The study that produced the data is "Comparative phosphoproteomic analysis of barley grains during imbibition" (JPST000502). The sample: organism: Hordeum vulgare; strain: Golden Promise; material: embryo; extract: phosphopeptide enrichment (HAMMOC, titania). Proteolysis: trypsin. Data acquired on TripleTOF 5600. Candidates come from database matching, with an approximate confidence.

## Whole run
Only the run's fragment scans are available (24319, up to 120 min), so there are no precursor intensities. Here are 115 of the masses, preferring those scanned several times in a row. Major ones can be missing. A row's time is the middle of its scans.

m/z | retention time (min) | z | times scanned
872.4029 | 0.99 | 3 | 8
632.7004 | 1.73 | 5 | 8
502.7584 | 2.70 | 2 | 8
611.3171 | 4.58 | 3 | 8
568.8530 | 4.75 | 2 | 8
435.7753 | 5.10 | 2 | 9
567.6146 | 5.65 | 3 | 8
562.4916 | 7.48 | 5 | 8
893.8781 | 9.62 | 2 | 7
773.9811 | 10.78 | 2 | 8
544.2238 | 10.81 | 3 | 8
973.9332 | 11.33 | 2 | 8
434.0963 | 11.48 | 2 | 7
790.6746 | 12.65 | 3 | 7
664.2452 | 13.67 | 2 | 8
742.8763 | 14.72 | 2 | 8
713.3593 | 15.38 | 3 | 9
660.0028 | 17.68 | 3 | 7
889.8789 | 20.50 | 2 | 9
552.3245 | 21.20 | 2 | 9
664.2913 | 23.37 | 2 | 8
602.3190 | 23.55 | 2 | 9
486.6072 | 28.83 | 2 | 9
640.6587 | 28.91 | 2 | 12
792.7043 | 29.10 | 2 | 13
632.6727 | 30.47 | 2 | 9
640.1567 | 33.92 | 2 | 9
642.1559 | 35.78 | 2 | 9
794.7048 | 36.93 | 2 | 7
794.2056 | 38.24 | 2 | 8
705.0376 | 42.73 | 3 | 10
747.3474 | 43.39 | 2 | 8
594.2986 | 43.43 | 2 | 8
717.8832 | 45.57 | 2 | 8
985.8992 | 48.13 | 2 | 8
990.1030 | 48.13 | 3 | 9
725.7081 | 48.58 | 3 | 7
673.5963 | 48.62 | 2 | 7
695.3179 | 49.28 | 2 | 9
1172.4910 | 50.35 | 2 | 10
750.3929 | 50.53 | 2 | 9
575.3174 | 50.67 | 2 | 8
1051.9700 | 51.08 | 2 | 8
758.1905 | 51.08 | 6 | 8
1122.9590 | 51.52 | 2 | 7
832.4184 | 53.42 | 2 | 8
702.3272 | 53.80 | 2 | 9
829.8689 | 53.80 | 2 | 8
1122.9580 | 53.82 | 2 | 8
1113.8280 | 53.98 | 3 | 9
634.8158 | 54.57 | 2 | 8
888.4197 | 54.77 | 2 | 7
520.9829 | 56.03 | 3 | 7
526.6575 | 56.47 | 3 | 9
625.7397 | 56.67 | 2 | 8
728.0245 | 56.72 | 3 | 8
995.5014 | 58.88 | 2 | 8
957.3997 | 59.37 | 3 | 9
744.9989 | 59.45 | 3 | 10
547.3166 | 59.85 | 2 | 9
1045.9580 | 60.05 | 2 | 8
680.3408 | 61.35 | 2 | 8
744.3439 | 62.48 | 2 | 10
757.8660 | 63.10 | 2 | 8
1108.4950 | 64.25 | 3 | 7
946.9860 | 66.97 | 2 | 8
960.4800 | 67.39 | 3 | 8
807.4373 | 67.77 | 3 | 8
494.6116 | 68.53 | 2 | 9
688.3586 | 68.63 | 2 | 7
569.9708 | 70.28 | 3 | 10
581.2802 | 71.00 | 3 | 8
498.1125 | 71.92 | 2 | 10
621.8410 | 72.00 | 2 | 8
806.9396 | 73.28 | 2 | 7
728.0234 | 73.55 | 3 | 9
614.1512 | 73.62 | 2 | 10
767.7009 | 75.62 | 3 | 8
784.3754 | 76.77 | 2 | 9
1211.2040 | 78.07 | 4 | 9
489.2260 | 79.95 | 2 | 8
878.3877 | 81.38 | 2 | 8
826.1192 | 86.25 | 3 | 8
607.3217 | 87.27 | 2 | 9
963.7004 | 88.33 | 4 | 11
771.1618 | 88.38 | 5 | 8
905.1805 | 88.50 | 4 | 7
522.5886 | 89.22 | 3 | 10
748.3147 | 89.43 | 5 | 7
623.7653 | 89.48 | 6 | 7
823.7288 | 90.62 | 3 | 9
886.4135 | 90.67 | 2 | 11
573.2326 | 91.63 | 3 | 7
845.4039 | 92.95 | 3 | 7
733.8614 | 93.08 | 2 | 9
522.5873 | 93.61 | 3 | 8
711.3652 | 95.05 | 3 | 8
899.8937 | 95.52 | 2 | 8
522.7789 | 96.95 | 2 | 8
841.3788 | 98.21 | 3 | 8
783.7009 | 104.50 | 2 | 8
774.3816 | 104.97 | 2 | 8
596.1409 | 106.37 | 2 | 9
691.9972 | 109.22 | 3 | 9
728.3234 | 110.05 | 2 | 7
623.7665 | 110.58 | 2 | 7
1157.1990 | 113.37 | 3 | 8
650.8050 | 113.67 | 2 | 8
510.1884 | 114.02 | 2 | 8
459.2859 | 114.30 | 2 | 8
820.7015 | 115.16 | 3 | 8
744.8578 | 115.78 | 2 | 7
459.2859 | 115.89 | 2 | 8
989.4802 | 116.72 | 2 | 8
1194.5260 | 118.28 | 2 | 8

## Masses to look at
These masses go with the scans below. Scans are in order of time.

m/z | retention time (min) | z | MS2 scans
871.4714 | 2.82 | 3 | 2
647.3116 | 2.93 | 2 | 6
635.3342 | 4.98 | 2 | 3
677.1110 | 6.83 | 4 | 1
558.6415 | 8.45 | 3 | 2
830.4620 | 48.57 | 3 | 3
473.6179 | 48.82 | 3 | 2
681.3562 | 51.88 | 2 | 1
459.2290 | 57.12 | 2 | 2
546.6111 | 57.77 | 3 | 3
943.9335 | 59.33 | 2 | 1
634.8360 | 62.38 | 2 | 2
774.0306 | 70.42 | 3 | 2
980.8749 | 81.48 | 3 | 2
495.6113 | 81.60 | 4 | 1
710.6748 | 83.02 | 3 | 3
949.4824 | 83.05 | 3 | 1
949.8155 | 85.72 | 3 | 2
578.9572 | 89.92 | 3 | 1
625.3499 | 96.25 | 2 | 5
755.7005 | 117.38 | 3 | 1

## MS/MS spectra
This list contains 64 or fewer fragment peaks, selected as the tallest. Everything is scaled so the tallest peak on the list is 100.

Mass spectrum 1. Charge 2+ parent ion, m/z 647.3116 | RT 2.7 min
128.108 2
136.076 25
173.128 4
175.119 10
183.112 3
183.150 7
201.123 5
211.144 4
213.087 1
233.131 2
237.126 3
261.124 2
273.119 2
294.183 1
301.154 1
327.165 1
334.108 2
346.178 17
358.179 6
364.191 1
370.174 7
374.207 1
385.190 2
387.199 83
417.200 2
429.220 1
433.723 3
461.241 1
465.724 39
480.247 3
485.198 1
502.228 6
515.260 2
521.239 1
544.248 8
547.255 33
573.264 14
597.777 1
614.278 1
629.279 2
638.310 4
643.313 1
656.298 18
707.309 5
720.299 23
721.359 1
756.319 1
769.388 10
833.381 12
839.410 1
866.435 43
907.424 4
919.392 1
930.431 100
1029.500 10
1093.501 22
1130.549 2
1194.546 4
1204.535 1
Likeliest peptide: VTYPIM[Oxidation]ADPDR
Assignment confidence: 99%
Assignments:
ion	m/z
imm Y	136.076
a2+	173.128
y1+	175.119
b2-H2O+	183.112
internal-PI-CO	183.150
b2+	201.123
internal-PI	211.144
internal-DP	213.087
internal-YP-CO	233.131
internal-YP	261.124
y2-NH3+	273.119
internal-M[Oxidation]AD	334.108
b3-H2O+	346.178
internal-PIM[Oxidation]	358.179
b3+	364.191
y3-NH3+	370.174
internal-YPI	374.207
y3+	387.199
y7++	417.200
internal-PIM[Oxidation]A	429.220
y8-CH4SO++	433.723
b4+	461.241
y8++	465.724
y4-NH3+	485.198
y4+	502.228
internal-PIM[Oxidation]AD	544.248
y9++	547.255
y5+	573.264
y10++	597.777
parent-H2O++	638.310
y6-CH4SO+	656.298
y6+	720.299
b6+	721.359
y7-CH4SO+	769.388
y7+	833.381
y8-CH4SO+	866.435
b8+	907.424
y8+	930.431
y9-CH4SO+	1029.500
y9+	1093.501
y10-CH4SO+	1130.549
y10+	1194.546

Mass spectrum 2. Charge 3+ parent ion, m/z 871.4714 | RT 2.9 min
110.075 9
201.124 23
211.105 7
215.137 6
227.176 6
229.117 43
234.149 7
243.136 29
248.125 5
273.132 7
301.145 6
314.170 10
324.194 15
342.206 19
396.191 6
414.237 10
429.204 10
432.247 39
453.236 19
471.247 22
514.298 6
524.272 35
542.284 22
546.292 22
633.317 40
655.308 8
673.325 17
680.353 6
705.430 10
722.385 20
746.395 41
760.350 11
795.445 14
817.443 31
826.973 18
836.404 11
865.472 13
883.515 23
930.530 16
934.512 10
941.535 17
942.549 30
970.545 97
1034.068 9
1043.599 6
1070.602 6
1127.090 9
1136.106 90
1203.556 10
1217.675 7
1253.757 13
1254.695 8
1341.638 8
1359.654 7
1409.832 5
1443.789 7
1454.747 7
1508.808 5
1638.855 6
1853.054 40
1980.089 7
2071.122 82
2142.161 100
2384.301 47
Likeliest peptide: EVIEAMSSINERPIILALSNPTSK
Assignment confidence: 99%
Assignments:
ion	m/z
a2+	201.124
b2-H2O+	211.105
internal-IE-CO	215.137
internal-II	227.176
b2+	229.117
y2+	234.149
internal-IE	243.136
internal-IEA	314.170
b3-H2O+	324.194
b3+	342.206
y4-H2O+	414.237
y4+	432.247
b4-H2O+	453.236
b4+	471.247
b5-H2O+	524.272
b5+	542.284
y5+	546.292
y6+	633.317
b6-H2O+	655.308
b6+	673.325
y13++	705.430
y7+	746.395
b7+	760.350
y8+	817.443
y15++	826.973
parent-H2O+++	865.472
y16++	883.515
y9+	930.530
y18++	970.545
b19++	1034.068
y10+	1043.599
y21-H2O++	1127.090
y21++	1136.106
b11+	1203.556
y12+	1253.757
b12-H2O+	1341.638
b12+	1359.654
y13+	1409.832
y17+	1853.054
b18+	1980.089
y19+	2071.122
y20+	2142.161
y22+	2384.301

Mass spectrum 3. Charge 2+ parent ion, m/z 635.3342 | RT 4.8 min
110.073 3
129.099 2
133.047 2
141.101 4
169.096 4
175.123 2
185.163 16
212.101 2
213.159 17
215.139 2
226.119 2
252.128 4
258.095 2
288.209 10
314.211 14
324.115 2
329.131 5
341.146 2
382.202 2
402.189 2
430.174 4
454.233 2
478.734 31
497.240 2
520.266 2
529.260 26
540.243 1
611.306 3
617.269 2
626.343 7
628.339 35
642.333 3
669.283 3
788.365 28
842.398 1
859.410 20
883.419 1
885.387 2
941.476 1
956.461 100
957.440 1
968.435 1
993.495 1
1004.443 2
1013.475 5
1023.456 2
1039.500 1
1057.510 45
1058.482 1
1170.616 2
Likeliest peptide: VITPAC[Carbamidomethyl]PNELR
Assignment confidence: 99%
Assignments:
ion	m/z
internal-PA-CO	141.101
internal-PA	169.096
a2+	185.163
internal-PN	212.101
b2+	213.159
internal-IT	215.139
b3+	314.211
internal-PNE	341.146
internal-TPAC[Carbamidomethyl]	430.174
internal-PNEL	454.233
y8++	478.734
y9++	529.260
y5-NH3+	611.306
y5+	628.339
b6+	642.333
y6+	788.365
y7-NH3+	842.398
y7+	859.410
y8+	956.461
y9-H2O+	1039.500
y9+	1057.510

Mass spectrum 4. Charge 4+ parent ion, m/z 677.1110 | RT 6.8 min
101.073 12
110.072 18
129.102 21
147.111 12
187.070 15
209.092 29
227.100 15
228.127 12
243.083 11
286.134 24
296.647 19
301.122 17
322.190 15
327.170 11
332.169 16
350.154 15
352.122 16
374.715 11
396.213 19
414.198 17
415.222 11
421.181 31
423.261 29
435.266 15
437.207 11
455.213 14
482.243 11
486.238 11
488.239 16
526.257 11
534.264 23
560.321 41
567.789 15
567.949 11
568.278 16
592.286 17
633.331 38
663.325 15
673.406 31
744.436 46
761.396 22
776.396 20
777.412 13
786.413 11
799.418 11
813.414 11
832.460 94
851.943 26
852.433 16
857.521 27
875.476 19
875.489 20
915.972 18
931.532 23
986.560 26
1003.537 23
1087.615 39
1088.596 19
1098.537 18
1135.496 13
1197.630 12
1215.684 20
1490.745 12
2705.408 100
Likeliest peptide: NKPDHALVQMADGLQTELAIHYLK
Assignment confidence: 90%
Assignments:
ion	m/z
imm H	110.072
y1-H2O+	129.102
y1+	147.111
b5++	296.647
b3-H2O+	322.190
b6++	332.169
internal-DGLQ	414.198
internal-TELA	415.222
internal-PDHA	421.181
y3+	423.261
b4-H2O+	437.207
y4+	560.321
b10++	567.789
b5+	592.286
b6+	663.325
y5+	673.406
y6+	744.436
b7+	776.396
y14-H2O++	777.412
y14++	786.413
y15++	851.943
y7+	857.521
b8+	875.476
y16++	915.972
y8+	986.560
b9+	1003.537
y9+	1087.615
y10+	1215.684
b14+	1490.745
parent+	2705.408

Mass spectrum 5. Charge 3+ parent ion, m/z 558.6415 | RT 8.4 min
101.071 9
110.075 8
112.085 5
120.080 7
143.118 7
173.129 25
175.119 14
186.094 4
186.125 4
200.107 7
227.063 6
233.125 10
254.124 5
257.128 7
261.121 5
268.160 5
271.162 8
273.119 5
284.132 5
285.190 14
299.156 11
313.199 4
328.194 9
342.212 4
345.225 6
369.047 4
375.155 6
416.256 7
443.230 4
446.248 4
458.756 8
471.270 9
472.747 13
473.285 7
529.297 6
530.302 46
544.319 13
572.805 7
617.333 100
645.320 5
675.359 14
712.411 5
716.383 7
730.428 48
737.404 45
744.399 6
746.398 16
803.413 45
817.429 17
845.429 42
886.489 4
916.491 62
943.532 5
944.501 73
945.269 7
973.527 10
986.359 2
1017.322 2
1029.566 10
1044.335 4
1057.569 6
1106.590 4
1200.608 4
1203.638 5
Likeliest peptide: TVNRPYGGVLSGQAVR
Assignment confidence: 99%
Assignments:
ion	m/z
imm Q	101.071
a2+	173.129
y1+	175.119
internal-PY	261.121
internal-SGQ	273.119
y3-NH3+	328.194
y3+	345.225
b4+	471.270
b9++	472.747
y4+	473.285
b10++	529.297
y5+	530.302
b11++	572.805
y6+	617.333
y7-H2O+	712.411
y7+	730.428
y14++	737.404
a8+	817.429
b8+	845.429
y10+	943.532
b9+	944.501
b10+	1057.569
y11+	1106.590
y12+	1203.638

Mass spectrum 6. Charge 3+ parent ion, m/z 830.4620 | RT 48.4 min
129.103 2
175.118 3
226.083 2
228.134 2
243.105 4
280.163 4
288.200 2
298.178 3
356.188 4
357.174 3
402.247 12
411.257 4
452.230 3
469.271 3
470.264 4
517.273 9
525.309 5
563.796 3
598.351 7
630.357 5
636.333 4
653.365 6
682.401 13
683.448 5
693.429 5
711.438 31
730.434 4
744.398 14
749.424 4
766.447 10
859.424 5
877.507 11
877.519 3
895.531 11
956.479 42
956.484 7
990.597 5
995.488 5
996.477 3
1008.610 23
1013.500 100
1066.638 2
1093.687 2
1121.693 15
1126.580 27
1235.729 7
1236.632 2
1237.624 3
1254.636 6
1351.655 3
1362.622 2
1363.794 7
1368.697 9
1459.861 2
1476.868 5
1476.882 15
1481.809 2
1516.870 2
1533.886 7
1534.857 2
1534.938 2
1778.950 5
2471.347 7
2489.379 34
Likeliest peptide: KLQDLLPSIINQLGPDNLDNLR
Assignment confidence: 99%
Assignments:
ion	m/z
y1+	175.118
internal-IN	228.134
internal-LPS-H2O	280.163
y2+	288.200
internal-LPS	298.178
internal-LQD	357.174
y3+	402.247
internal-LLPS	411.257
internal-LQDL	470.264
y4+	517.273
y10++	563.796
b5+	598.351
y5+	630.357
internal-PSIINQ	653.365
b12++	682.401
a6+	683.448
b6-H2O+	693.429
b6+	711.438
b13-NH3++	730.434
y6+	744.398
y7+	859.424
b8-H2O+	877.519
b8+	895.531
y8+	956.479
b9-H2O+	990.597
y9-H2O+	995.488
y9-NH3+	996.477
b9+	1008.610
y9+	1013.500
b10+	1121.693
y10+	1126.580
b11+	1235.729
y11-H2O+	1236.632
y11-NH3+	1237.624
y11+	1254.636
y12-NH3+	1351.655
b12+	1363.794
y12+	1368.697
b13-NH3+	1459.861
b13+	1476.882
b14-NH3+	1516.870
b14+	1533.886
y16+	1778.950
parent+	2489.379

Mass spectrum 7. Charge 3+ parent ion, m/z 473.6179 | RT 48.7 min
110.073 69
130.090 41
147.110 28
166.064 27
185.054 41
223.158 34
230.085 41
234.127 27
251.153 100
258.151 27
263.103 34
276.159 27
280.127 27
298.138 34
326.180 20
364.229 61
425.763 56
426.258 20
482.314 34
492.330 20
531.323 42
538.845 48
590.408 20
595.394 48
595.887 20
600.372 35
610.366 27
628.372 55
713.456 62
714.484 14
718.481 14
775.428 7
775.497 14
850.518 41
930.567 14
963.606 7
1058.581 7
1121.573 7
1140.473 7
Likeliest peptide: DNLLLHLKPVEK
Assignment confidence: 99%
Assignments:
ion	m/z
imm H	110.073
y1+	147.110
y2+	276.159
y7++	425.763
internal-LHLK	492.330
y9++	538.845
y10++	595.394
y5+	600.372
y6+	713.456
y7+	850.518
y8+	963.606

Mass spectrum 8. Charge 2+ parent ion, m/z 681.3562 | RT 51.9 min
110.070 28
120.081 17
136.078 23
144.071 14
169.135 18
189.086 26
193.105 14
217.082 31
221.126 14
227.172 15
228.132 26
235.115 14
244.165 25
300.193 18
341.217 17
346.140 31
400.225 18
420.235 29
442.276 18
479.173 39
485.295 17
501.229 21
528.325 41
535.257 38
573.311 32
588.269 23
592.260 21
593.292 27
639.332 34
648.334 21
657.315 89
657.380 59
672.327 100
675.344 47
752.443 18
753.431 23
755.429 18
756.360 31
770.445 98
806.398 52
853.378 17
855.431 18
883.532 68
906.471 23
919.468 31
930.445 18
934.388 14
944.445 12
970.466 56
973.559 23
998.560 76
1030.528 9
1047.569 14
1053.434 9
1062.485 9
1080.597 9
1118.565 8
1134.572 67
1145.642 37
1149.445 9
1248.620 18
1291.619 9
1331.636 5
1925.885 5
Likeliest peptide: INSQLGTIDSWK
Assignment confidence: 70%
Close rivals: anything else - 30%
Assignments:
ion	m/z
b2+	228.132
y4+	535.257
y5+	648.334
y7+	806.398
y9-NH3+	1030.528
y10+	1134.572
y11+	1248.620

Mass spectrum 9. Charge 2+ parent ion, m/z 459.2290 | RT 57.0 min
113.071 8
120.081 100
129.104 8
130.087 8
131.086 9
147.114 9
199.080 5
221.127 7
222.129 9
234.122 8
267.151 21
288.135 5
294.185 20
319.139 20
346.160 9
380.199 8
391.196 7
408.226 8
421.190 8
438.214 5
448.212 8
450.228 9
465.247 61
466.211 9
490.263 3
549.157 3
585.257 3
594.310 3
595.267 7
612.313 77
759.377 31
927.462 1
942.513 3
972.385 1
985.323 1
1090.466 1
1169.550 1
Likeliest peptide: GTFFGNFK
Assignment confidence: 99%
Assignments:
ion	m/z
imm F	120.081
y1-H2O+	129.104
y1-NH3+	130.087
y1+	147.114
b3-H2O+	288.135
y2+	294.185
internal-FGN	319.139
y6++	380.199
y3-NH3+	391.196
y3+	408.226
y4-NH3+	448.212
parent-H2O++	450.228
y4+	465.247
internal-FFGN	466.211
y5+	612.313
y6+	759.377

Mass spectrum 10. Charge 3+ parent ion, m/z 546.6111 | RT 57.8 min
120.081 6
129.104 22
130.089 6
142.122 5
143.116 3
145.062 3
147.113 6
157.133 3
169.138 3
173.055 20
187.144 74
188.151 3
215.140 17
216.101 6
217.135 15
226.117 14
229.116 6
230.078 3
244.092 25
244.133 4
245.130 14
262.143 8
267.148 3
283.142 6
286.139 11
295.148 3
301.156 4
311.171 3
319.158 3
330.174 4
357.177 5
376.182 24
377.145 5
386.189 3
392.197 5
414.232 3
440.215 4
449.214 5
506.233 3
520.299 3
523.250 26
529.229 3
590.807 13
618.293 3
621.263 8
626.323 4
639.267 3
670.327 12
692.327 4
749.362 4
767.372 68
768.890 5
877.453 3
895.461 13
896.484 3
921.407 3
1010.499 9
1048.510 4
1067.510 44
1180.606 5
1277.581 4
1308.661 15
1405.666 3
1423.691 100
Likeliest peptide: TLDGALGDKPFFGGDK
Assignment confidence: 99%
Assignments:
ion	m/z
imm F	120.081
y1-H2O+	129.104
y1-NH3+	130.089
internal-DG-CO	145.062
y1+	147.113
internal-DG	173.055
a2+	187.144
b2+	215.140
internal-PF-CO	217.135
internal-GGD	230.078
internal-DGA	244.092
y2-H2O+	244.133
internal-PF	245.130
y2+	262.143
internal-LDG	286.139
y3-H2O+	301.156
y3+	319.158
internal-LDGA	357.177
y4+	376.182
internal-FGGD	377.145
internal-PFF	392.197
b5-H2O+	440.215
y5-NH3+	506.233
y5+	523.250
y11++	590.807
y12++	626.323
y6+	670.327
y7-H2O+	749.362
y7+	767.372
y15++	768.890
y8-H2O+	877.453
y8+	895.461
y9+	1010.499
y10+	1067.510
y11+	1180.606
y13+	1308.661
y14-H2O+	1405.666
y14+	1423.691

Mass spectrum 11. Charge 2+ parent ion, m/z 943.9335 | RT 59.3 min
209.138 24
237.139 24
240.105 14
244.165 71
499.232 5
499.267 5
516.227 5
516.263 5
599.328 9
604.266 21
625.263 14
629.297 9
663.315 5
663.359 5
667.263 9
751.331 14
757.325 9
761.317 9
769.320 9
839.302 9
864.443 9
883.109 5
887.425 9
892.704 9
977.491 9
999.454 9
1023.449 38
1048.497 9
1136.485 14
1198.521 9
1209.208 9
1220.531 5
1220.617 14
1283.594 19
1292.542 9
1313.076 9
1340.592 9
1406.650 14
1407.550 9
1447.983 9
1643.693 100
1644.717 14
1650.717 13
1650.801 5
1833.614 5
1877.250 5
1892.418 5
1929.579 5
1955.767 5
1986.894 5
Likeliest peptide: HVDEGEGGEIIFGGMDPK
Assignment confidence: 90%
Assignments:
ion	m/z
a2+	209.138
b2+	237.139
y2+	244.165
y6+	604.266
b6+	667.263
y7+	751.331
y8+	864.443
b10+	1023.449
y12+	1220.617
b12+	1283.594
b13+	1340.592
y14+	1406.650
b16+	1643.693
y16+	1650.717

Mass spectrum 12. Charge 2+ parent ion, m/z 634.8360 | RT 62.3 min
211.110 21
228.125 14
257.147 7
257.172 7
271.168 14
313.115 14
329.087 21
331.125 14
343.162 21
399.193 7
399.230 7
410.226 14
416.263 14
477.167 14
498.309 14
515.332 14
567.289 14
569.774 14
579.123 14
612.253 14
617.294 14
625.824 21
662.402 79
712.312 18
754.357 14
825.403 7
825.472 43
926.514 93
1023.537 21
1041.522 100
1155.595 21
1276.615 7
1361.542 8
Likeliest peptide: INDTYFVQIR
Assignment confidence: 99%
Assignments:
ion	m/z
b2-NH3+	211.110
internal-NDT-H2O	313.115
internal-NDT	331.125
b3+	343.162
y3+	416.263
y4-NH3+	498.309
y4+	515.332
y5+	662.402
y6+	825.472
y7+	926.514
y8-H2O+	1023.537
y9+	1155.595

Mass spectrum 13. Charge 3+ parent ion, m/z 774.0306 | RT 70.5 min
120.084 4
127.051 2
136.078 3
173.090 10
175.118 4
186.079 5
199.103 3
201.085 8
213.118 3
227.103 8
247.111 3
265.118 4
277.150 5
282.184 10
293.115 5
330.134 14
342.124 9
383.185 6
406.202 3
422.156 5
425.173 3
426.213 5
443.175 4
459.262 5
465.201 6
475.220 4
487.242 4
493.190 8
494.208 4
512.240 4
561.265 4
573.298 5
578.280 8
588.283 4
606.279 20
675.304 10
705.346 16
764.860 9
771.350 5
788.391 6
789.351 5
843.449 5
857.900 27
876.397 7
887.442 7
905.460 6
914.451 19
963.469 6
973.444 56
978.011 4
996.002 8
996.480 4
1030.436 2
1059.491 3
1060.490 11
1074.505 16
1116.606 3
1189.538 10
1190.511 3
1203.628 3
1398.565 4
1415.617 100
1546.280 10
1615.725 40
Likeliest peptide: AEEYLVSIPEDTPSSEFNHR
Assignment confidence: 99%
Assignments:
ion	m/z
imm Y	136.078
a2+	173.090
y1+	175.118
b2+	201.085
internal-PE	227.103
internal-EY-CO	265.118
internal-EY	293.115
b3+	330.134
internal-EEY	422.156
y3+	426.213
internal-PEDT	443.175
a4+	465.201
b4+	493.190
y4+	573.298
a5+	578.280
b5+	606.279
b6+	705.346
y13++	764.860
y6-H2O+	771.350
y6+	789.351
y15++	857.900
y7+	876.397
b8-H2O+	887.442
b8+	905.460
y16++	914.451
y8+	973.444
y18++	1060.490
y9+	1074.505
y10+	1189.538
y12-NH3+	1398.565
y12+	1415.617
y14+	1615.725

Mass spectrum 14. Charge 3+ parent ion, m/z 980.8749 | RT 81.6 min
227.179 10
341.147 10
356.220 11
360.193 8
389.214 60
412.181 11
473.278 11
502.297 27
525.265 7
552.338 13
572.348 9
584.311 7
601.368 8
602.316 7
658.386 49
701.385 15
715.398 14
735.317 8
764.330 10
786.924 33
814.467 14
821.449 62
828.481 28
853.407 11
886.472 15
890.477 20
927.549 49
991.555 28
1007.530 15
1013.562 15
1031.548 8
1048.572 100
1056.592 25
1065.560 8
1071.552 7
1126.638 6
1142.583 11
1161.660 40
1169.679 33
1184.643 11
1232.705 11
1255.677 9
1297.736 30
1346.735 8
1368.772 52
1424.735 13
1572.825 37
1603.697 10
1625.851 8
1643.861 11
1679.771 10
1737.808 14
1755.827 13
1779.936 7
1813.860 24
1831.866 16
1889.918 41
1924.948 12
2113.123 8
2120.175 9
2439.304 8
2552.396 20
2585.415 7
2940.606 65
Likeliest peptide: LLEPVYLVEIQAPENALGGIYGVLNQK
Assignment confidence: 99%
Assignments:
ion	m/z
b2+	227.179
internal-PEN	341.147
b3+	356.220
internal-PVY	360.193
y3+	389.214
internal-APEN	412.181
internal-PVYL	473.278
y4+	502.297
internal-PENAL	525.265
b5+	552.338
y5+	601.368
y6+	658.386
internal-PVYLVE	701.385
b6+	715.398
y15++	786.924
y7+	821.449
b7+	828.481
y17++	886.472
b8+	927.549
y9+	991.555
y19++	1007.530
y10-NH3+	1031.548
y10+	1048.572
b9+	1056.592
y11+	1161.660
b10+	1169.679
y12+	1232.705
b11+	1297.736
y13+	1346.735
b12+	1368.772
y15+	1572.825
y16-H2O+	1625.851
y16+	1643.861
b16+	1779.936
y20+	2113.123
b20+	2120.175
b23+	2439.304
b24+	2552.396
y24+	2585.415
parent+	2940.606

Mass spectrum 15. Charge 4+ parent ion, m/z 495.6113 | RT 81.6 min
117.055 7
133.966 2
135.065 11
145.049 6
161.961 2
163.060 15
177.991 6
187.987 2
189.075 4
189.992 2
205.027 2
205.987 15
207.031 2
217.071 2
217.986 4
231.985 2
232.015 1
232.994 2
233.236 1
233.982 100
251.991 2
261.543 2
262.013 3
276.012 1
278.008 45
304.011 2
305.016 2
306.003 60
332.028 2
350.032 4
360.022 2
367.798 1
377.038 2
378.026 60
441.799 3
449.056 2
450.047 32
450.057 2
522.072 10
Likeliest peptide: none found

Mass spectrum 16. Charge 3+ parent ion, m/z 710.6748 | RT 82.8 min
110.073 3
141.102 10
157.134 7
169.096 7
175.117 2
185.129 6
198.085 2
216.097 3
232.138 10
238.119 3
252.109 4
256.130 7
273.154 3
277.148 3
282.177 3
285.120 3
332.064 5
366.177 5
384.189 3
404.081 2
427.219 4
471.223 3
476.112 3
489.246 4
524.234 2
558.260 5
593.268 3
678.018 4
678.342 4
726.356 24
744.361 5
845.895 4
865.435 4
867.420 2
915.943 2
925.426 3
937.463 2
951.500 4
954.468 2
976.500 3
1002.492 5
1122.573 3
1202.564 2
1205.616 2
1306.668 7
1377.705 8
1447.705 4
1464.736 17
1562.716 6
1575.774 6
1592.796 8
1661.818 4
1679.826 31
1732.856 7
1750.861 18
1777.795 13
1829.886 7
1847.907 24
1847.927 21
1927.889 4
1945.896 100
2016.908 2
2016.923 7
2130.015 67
Likeliest peptide: IAPASQSASSLHRPAS[Phospho]QEGR
Assignment confidence: 50%
Close rivals: IAPASQSASS[Phospho]LHRPASQEGR - 25%; IAPASQSAS[Phospho]SLHRPASQEGR - 20%
The site of the modification is ambiguous.
Assignments (top candidate):
ion	m/z
imm H	110.073
internal-AP-CO	141.102
a2+	157.134
internal-AP	169.096
y1+	175.117
b2+	185.129
internal-SQ-H2O	198.085
internal-SQ	216.097
y2+	232.138
internal-PAS-H2O	238.119
internal-PAS	256.130
b3+	282.177
internal-PASQ	384.189
y4-H2O+	471.223
y4+	489.246
y5-H3PO4+	558.260
parent-H3PO4+++	678.018
y7-H3PO4+	726.356
y15++	845.895
b13+	1306.668
y13-H3PO4+	1377.705
y14-H3PO4+	1464.736
y14+	1562.716
y15-H3PO4+	1592.796
y16-H3PO4+	1679.826
y17-H3PO4+	1750.861
y16+	1777.795
y18-H3PO4+	1847.907
y18-H2O+	1927.889
y18+	1945.896
y19+	2016.923
parent+	2130.015

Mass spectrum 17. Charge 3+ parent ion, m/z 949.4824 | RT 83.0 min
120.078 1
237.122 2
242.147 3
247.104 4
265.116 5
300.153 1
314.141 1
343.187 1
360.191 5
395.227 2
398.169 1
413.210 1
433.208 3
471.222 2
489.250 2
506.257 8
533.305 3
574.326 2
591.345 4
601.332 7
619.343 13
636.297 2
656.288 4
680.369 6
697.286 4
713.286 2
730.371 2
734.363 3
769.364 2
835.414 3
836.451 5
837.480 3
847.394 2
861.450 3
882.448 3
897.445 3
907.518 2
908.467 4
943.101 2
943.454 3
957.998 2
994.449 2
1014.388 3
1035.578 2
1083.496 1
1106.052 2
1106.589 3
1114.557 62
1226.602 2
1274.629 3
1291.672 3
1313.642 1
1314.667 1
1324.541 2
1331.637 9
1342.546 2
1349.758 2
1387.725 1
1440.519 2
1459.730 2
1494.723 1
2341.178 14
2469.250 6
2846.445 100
Likeliest peptide: YTIQLPTDVNEIKPGQDVTVTTDNGK
Assignment confidence: 99%
Assignments:
ion	m/z
a2+	237.122
b2-H2O+	247.104
b2+	265.116
b3-H2O+	360.191
internal-PGQD	398.169
y4+	433.208
b4+	506.257
b5-H2O+	601.332
b5+	619.343
internal-PTDVNE	656.288
y14++	730.371
y7+	734.363
y8+	835.414
y24+++	861.450
y17++	908.467
y18++	957.998
y21-NH3++	1106.052
b20++	1106.589
y21++	1114.557
y23-NH3++	1226.602
b11+	1274.629
y24++	1291.672
y13-H2O+	1313.642
y13+	1331.637
b12+	1387.725
y14+	1459.730
y22+	2341.178
y23+	2469.250
parent+	2846.445

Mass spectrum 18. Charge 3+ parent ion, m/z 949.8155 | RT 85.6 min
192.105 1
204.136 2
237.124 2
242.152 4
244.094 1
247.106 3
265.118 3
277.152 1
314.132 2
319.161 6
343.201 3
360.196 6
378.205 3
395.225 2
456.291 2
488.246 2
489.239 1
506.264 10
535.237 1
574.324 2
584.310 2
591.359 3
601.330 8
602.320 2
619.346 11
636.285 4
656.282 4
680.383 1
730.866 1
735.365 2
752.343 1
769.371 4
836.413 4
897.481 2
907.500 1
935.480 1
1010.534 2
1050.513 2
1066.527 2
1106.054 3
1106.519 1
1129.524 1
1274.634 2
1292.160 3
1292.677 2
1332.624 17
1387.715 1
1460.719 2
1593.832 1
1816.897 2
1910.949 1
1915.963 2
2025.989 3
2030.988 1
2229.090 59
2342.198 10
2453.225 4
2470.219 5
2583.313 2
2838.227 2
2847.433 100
Relative to scan 17, the neutral mass is about 1.00 Da heavier. The peaks in common include that scan's b2+, b4+, b5+, b11+ and b12+. Moved by the same mass, divided by the ion's charge: that scan's y7+ to 735.365, y8+ to 836.413, y13+ to 1332.624, y14+ to 1460.719, y14++ to 730.866.
Likeliest peptide: YTIQLPTDVNEIKPGQDVTVTTDN[Deamidated]GK
Assignment confidence: 99%
Assignments:
ion	m/z
y2+	204.136
a2+	237.124
internal-IQ	242.152
internal-NE	244.094
b2-H2O+	247.106
b2+	265.118
y3+	319.161
internal-TIQ	343.201
b3-H2O+	360.196
b3+	378.205
b4-H2O+	488.246
b4-NH3+	489.239
b4+	506.264
y5+	535.237
b5-H2O+	601.330
b5-NH3+	602.320
b5+	619.346
y6+	636.285
y14++	730.866
y7+	735.365
y8+	836.413
y9+	935.480
y10+	1050.513
y20++	1066.527
y21-H2O++	1106.054
y21-NH3++	1106.519
b11+	1274.634
y24++	1292.160
y13+	1332.624
b12+	1387.715
y14+	1460.719
y17+	1816.897
y18+	1915.963
y19+	2030.988
y21+	2229.090
y22+	2342.198
y23-NH3+	2453.225
y23+	2470.219
y24+	2583.313
parent+	2847.433

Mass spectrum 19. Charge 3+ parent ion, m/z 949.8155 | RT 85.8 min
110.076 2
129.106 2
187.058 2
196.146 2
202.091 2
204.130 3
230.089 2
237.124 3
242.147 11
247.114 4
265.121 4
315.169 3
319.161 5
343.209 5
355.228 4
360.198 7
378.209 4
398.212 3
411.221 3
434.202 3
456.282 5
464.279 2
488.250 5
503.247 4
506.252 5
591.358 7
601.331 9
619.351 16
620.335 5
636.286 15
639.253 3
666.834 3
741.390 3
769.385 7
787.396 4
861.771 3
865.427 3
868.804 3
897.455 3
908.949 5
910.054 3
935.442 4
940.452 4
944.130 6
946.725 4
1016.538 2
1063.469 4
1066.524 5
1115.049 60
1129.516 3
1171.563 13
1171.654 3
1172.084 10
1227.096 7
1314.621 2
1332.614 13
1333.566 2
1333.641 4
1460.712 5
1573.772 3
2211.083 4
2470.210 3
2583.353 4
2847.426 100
The same precursor as scan 18 and at about the same time. The peaks in common include that scan's b5+, y3+, y6+, y13+, y14+, y20++, y23+ and y24+.
Likeliest peptide: YTIQLPTDVNEIKPGQDVTVTTDN[Deamidated]GK
Assignment confidence: 90%
Assignments:
ion	m/z
a2+	237.124
b2+	265.121
y3+	319.161
b3-H2O+	360.198
b3+	378.209
internal-TIQL	456.282
b4-H2O+	488.250
b4+	506.252
b5-H2O+	601.331
b5+	619.351
y6+	636.286
y15++	787.396
y24+++	861.771
y17++	908.949
parent-NH3+++	944.130
y20++	1066.524
y21++	1115.049
y23-NH3++	1227.096
y13-H2O+	1314.621
y13+	1332.614
y14+	1460.712
y21-H2O+	2211.083
y23+	2470.210
y24+	2583.353
parent+	2847.426

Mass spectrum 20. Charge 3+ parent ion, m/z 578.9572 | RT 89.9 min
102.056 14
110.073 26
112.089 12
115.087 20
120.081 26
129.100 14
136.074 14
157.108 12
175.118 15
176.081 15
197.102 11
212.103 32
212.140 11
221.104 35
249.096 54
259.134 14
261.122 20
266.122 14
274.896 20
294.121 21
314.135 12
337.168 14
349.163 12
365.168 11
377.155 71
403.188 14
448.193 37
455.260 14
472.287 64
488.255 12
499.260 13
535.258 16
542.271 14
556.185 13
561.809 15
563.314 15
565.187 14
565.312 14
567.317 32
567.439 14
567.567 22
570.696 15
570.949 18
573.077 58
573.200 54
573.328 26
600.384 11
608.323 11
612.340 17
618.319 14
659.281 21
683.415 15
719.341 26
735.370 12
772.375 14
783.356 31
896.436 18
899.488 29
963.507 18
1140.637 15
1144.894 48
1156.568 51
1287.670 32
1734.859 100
Likeliest peptide: [Gln->pyro-Glu]-QHQAPNISEM[Oxidation]KPVTR
Assignment confidence: 99%
Assignments:
ion	m/z
imm E	102.056
imm H	110.073
y1-H2O+	157.108
y1+	175.118
a2+	221.104
b2+	249.096
a3+	349.163
b3+	377.155
b4+	448.193
y4-NH3+	455.260
y4+	472.287
y5+	600.384
b6+	659.281
y6-CH4SO+	683.415
y13-NH3++	735.370
b7+	772.375
y8-CH4SO+	899.488
y8+	963.507
y11+	1287.670
parent+	1734.859

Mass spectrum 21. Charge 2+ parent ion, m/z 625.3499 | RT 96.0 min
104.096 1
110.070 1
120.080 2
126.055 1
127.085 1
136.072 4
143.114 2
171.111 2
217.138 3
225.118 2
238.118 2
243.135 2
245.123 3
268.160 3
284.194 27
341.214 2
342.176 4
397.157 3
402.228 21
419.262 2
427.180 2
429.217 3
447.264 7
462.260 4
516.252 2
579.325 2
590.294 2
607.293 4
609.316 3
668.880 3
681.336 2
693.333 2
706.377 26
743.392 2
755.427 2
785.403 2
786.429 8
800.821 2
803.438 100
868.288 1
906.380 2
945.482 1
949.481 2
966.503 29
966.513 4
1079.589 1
Likeliest peptide: GLIYPPFSSIR
Assignment confidence: 99%
Assignments:
ion	m/z
imm F	120.080
b2+	171.111
b3+	284.194
y7++	402.228
a4+	419.262
b4+	447.264
y4+	462.260
y6+	706.377
y7-NH3+	786.429
y7+	803.438
y8-NH3+	949.481
y8+	966.503
y9+	1079.589

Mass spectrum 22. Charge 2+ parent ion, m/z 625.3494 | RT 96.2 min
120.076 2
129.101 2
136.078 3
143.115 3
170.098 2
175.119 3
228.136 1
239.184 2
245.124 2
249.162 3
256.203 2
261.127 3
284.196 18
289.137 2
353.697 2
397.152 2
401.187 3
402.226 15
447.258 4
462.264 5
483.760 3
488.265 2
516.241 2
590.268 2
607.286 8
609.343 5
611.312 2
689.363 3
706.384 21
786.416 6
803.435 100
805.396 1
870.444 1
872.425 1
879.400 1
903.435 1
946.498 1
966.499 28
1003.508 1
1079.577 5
The same precursor as scan 21 and at about the same time. The peaks in common include scan 21's b3+, b4+, y4+, y6+, y7+, y7++, y8+ and y9+.
Likeliest peptide: GLIYPPFSSIR
Assignment confidence: 99%
Assignments:
ion	m/z
imm Y	136.078
y1+	175.119
a3+	256.203
b3+	284.196
y6++	353.697
y7++	402.226
b4+	447.258
y4+	462.264
y8++	483.760
internal-PPFSS	516.241
y6-NH3+	689.363
y6+	706.384
y7-NH3+	786.416
y7+	803.435
y8+	966.499
y9+	1079.577

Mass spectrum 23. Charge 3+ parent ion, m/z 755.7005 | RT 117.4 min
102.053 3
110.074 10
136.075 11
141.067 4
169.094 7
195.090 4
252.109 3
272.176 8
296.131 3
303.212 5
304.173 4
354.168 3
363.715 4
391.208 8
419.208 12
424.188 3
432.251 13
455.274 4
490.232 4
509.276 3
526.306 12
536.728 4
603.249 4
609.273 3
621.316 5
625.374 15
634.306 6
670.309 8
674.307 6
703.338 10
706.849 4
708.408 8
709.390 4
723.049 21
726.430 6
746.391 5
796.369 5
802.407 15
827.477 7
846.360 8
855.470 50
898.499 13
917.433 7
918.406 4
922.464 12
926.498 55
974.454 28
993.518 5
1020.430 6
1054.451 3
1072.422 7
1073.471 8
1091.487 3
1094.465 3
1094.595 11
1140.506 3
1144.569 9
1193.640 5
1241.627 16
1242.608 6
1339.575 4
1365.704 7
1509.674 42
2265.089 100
Likeliest peptide: RAQVAVTEAPAVGDVS[Phospho]SDERK
Assignment confidence: 90%
Close rivals: RAQVAVTEAPAVGDVSS[Phospho]DERK - 10%
The site of the modification is ambiguous.
Assignments (top candidate):
ion	m/z
imm E	102.053
y2+	303.212
b7++	363.715
y3+	432.251
b4+	455.274
b5-NH3+	509.276
b5+	526.306
y9++	536.728
y12-H3PO4++	621.316
b6+	625.374
y5+	634.306
y12++	670.309
y6-H3PO4+	703.338
b7-H2O+	708.408
b7-NH3+	709.390
parent-H3PO4+++	723.049
b7+	726.430
y7-H3PO4+	802.407
b8+	855.470
b18++	917.433
b9+	926.498
y9-H3PO4+	974.454
y9+	1072.422
b11+	1094.595
y11-H3PO4+	1144.569
b12+	1193.640
y12-H3PO4+	1241.627
y12+	1339.575
b14+	1365.704
parent+	2265.089

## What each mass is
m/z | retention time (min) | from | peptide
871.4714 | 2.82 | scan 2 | EVIEAMSSINERPIILALSNPTSK
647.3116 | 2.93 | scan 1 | VTYPIM[Oxidation]ADPDR
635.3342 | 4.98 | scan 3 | VITPAC[Carbamidomethyl]PNELR
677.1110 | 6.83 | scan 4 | NKPDHALVQMADGLQTELAIHYLK
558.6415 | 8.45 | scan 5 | TVNRPYGGVLSGQAVR
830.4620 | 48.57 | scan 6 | KLQDLLPSIINQLGPDNLDNLR
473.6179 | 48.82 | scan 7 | DNLLLHLKPVEK
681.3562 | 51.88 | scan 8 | INSQLGTIDSWK (uncertain)
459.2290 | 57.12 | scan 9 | GTFFGNFK
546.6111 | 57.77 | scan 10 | TLDGALGDKPFFGGDK
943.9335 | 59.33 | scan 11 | HVDEGEGGEIIFGGMDPK
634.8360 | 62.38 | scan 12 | INDTYFVQIR
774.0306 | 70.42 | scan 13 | AEEYLVSIPEDTPSSEFNHR
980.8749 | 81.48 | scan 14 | LLEPVYLVEIQAPENALGGIYGVLNQK
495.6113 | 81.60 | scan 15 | unknown
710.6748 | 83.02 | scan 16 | IAPASQSASSLHRPAS[Phospho]QEGR (site uncertain)
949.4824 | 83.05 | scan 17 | YTIQLPTDVNEIKPGQDVTVTTDNGK
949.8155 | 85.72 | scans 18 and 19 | YTIQLPTDVNEIKPGQDVTVTTDN[Deamidated]GK
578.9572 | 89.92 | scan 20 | [Gln->pyro-Glu]-QHQAPNISEM[Oxidation]KPVTR
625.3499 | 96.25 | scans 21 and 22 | GLIYPPFSSIR
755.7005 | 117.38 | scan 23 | RAQVAVTEAPAVGDVS[Phospho]SDERK (site uncertain)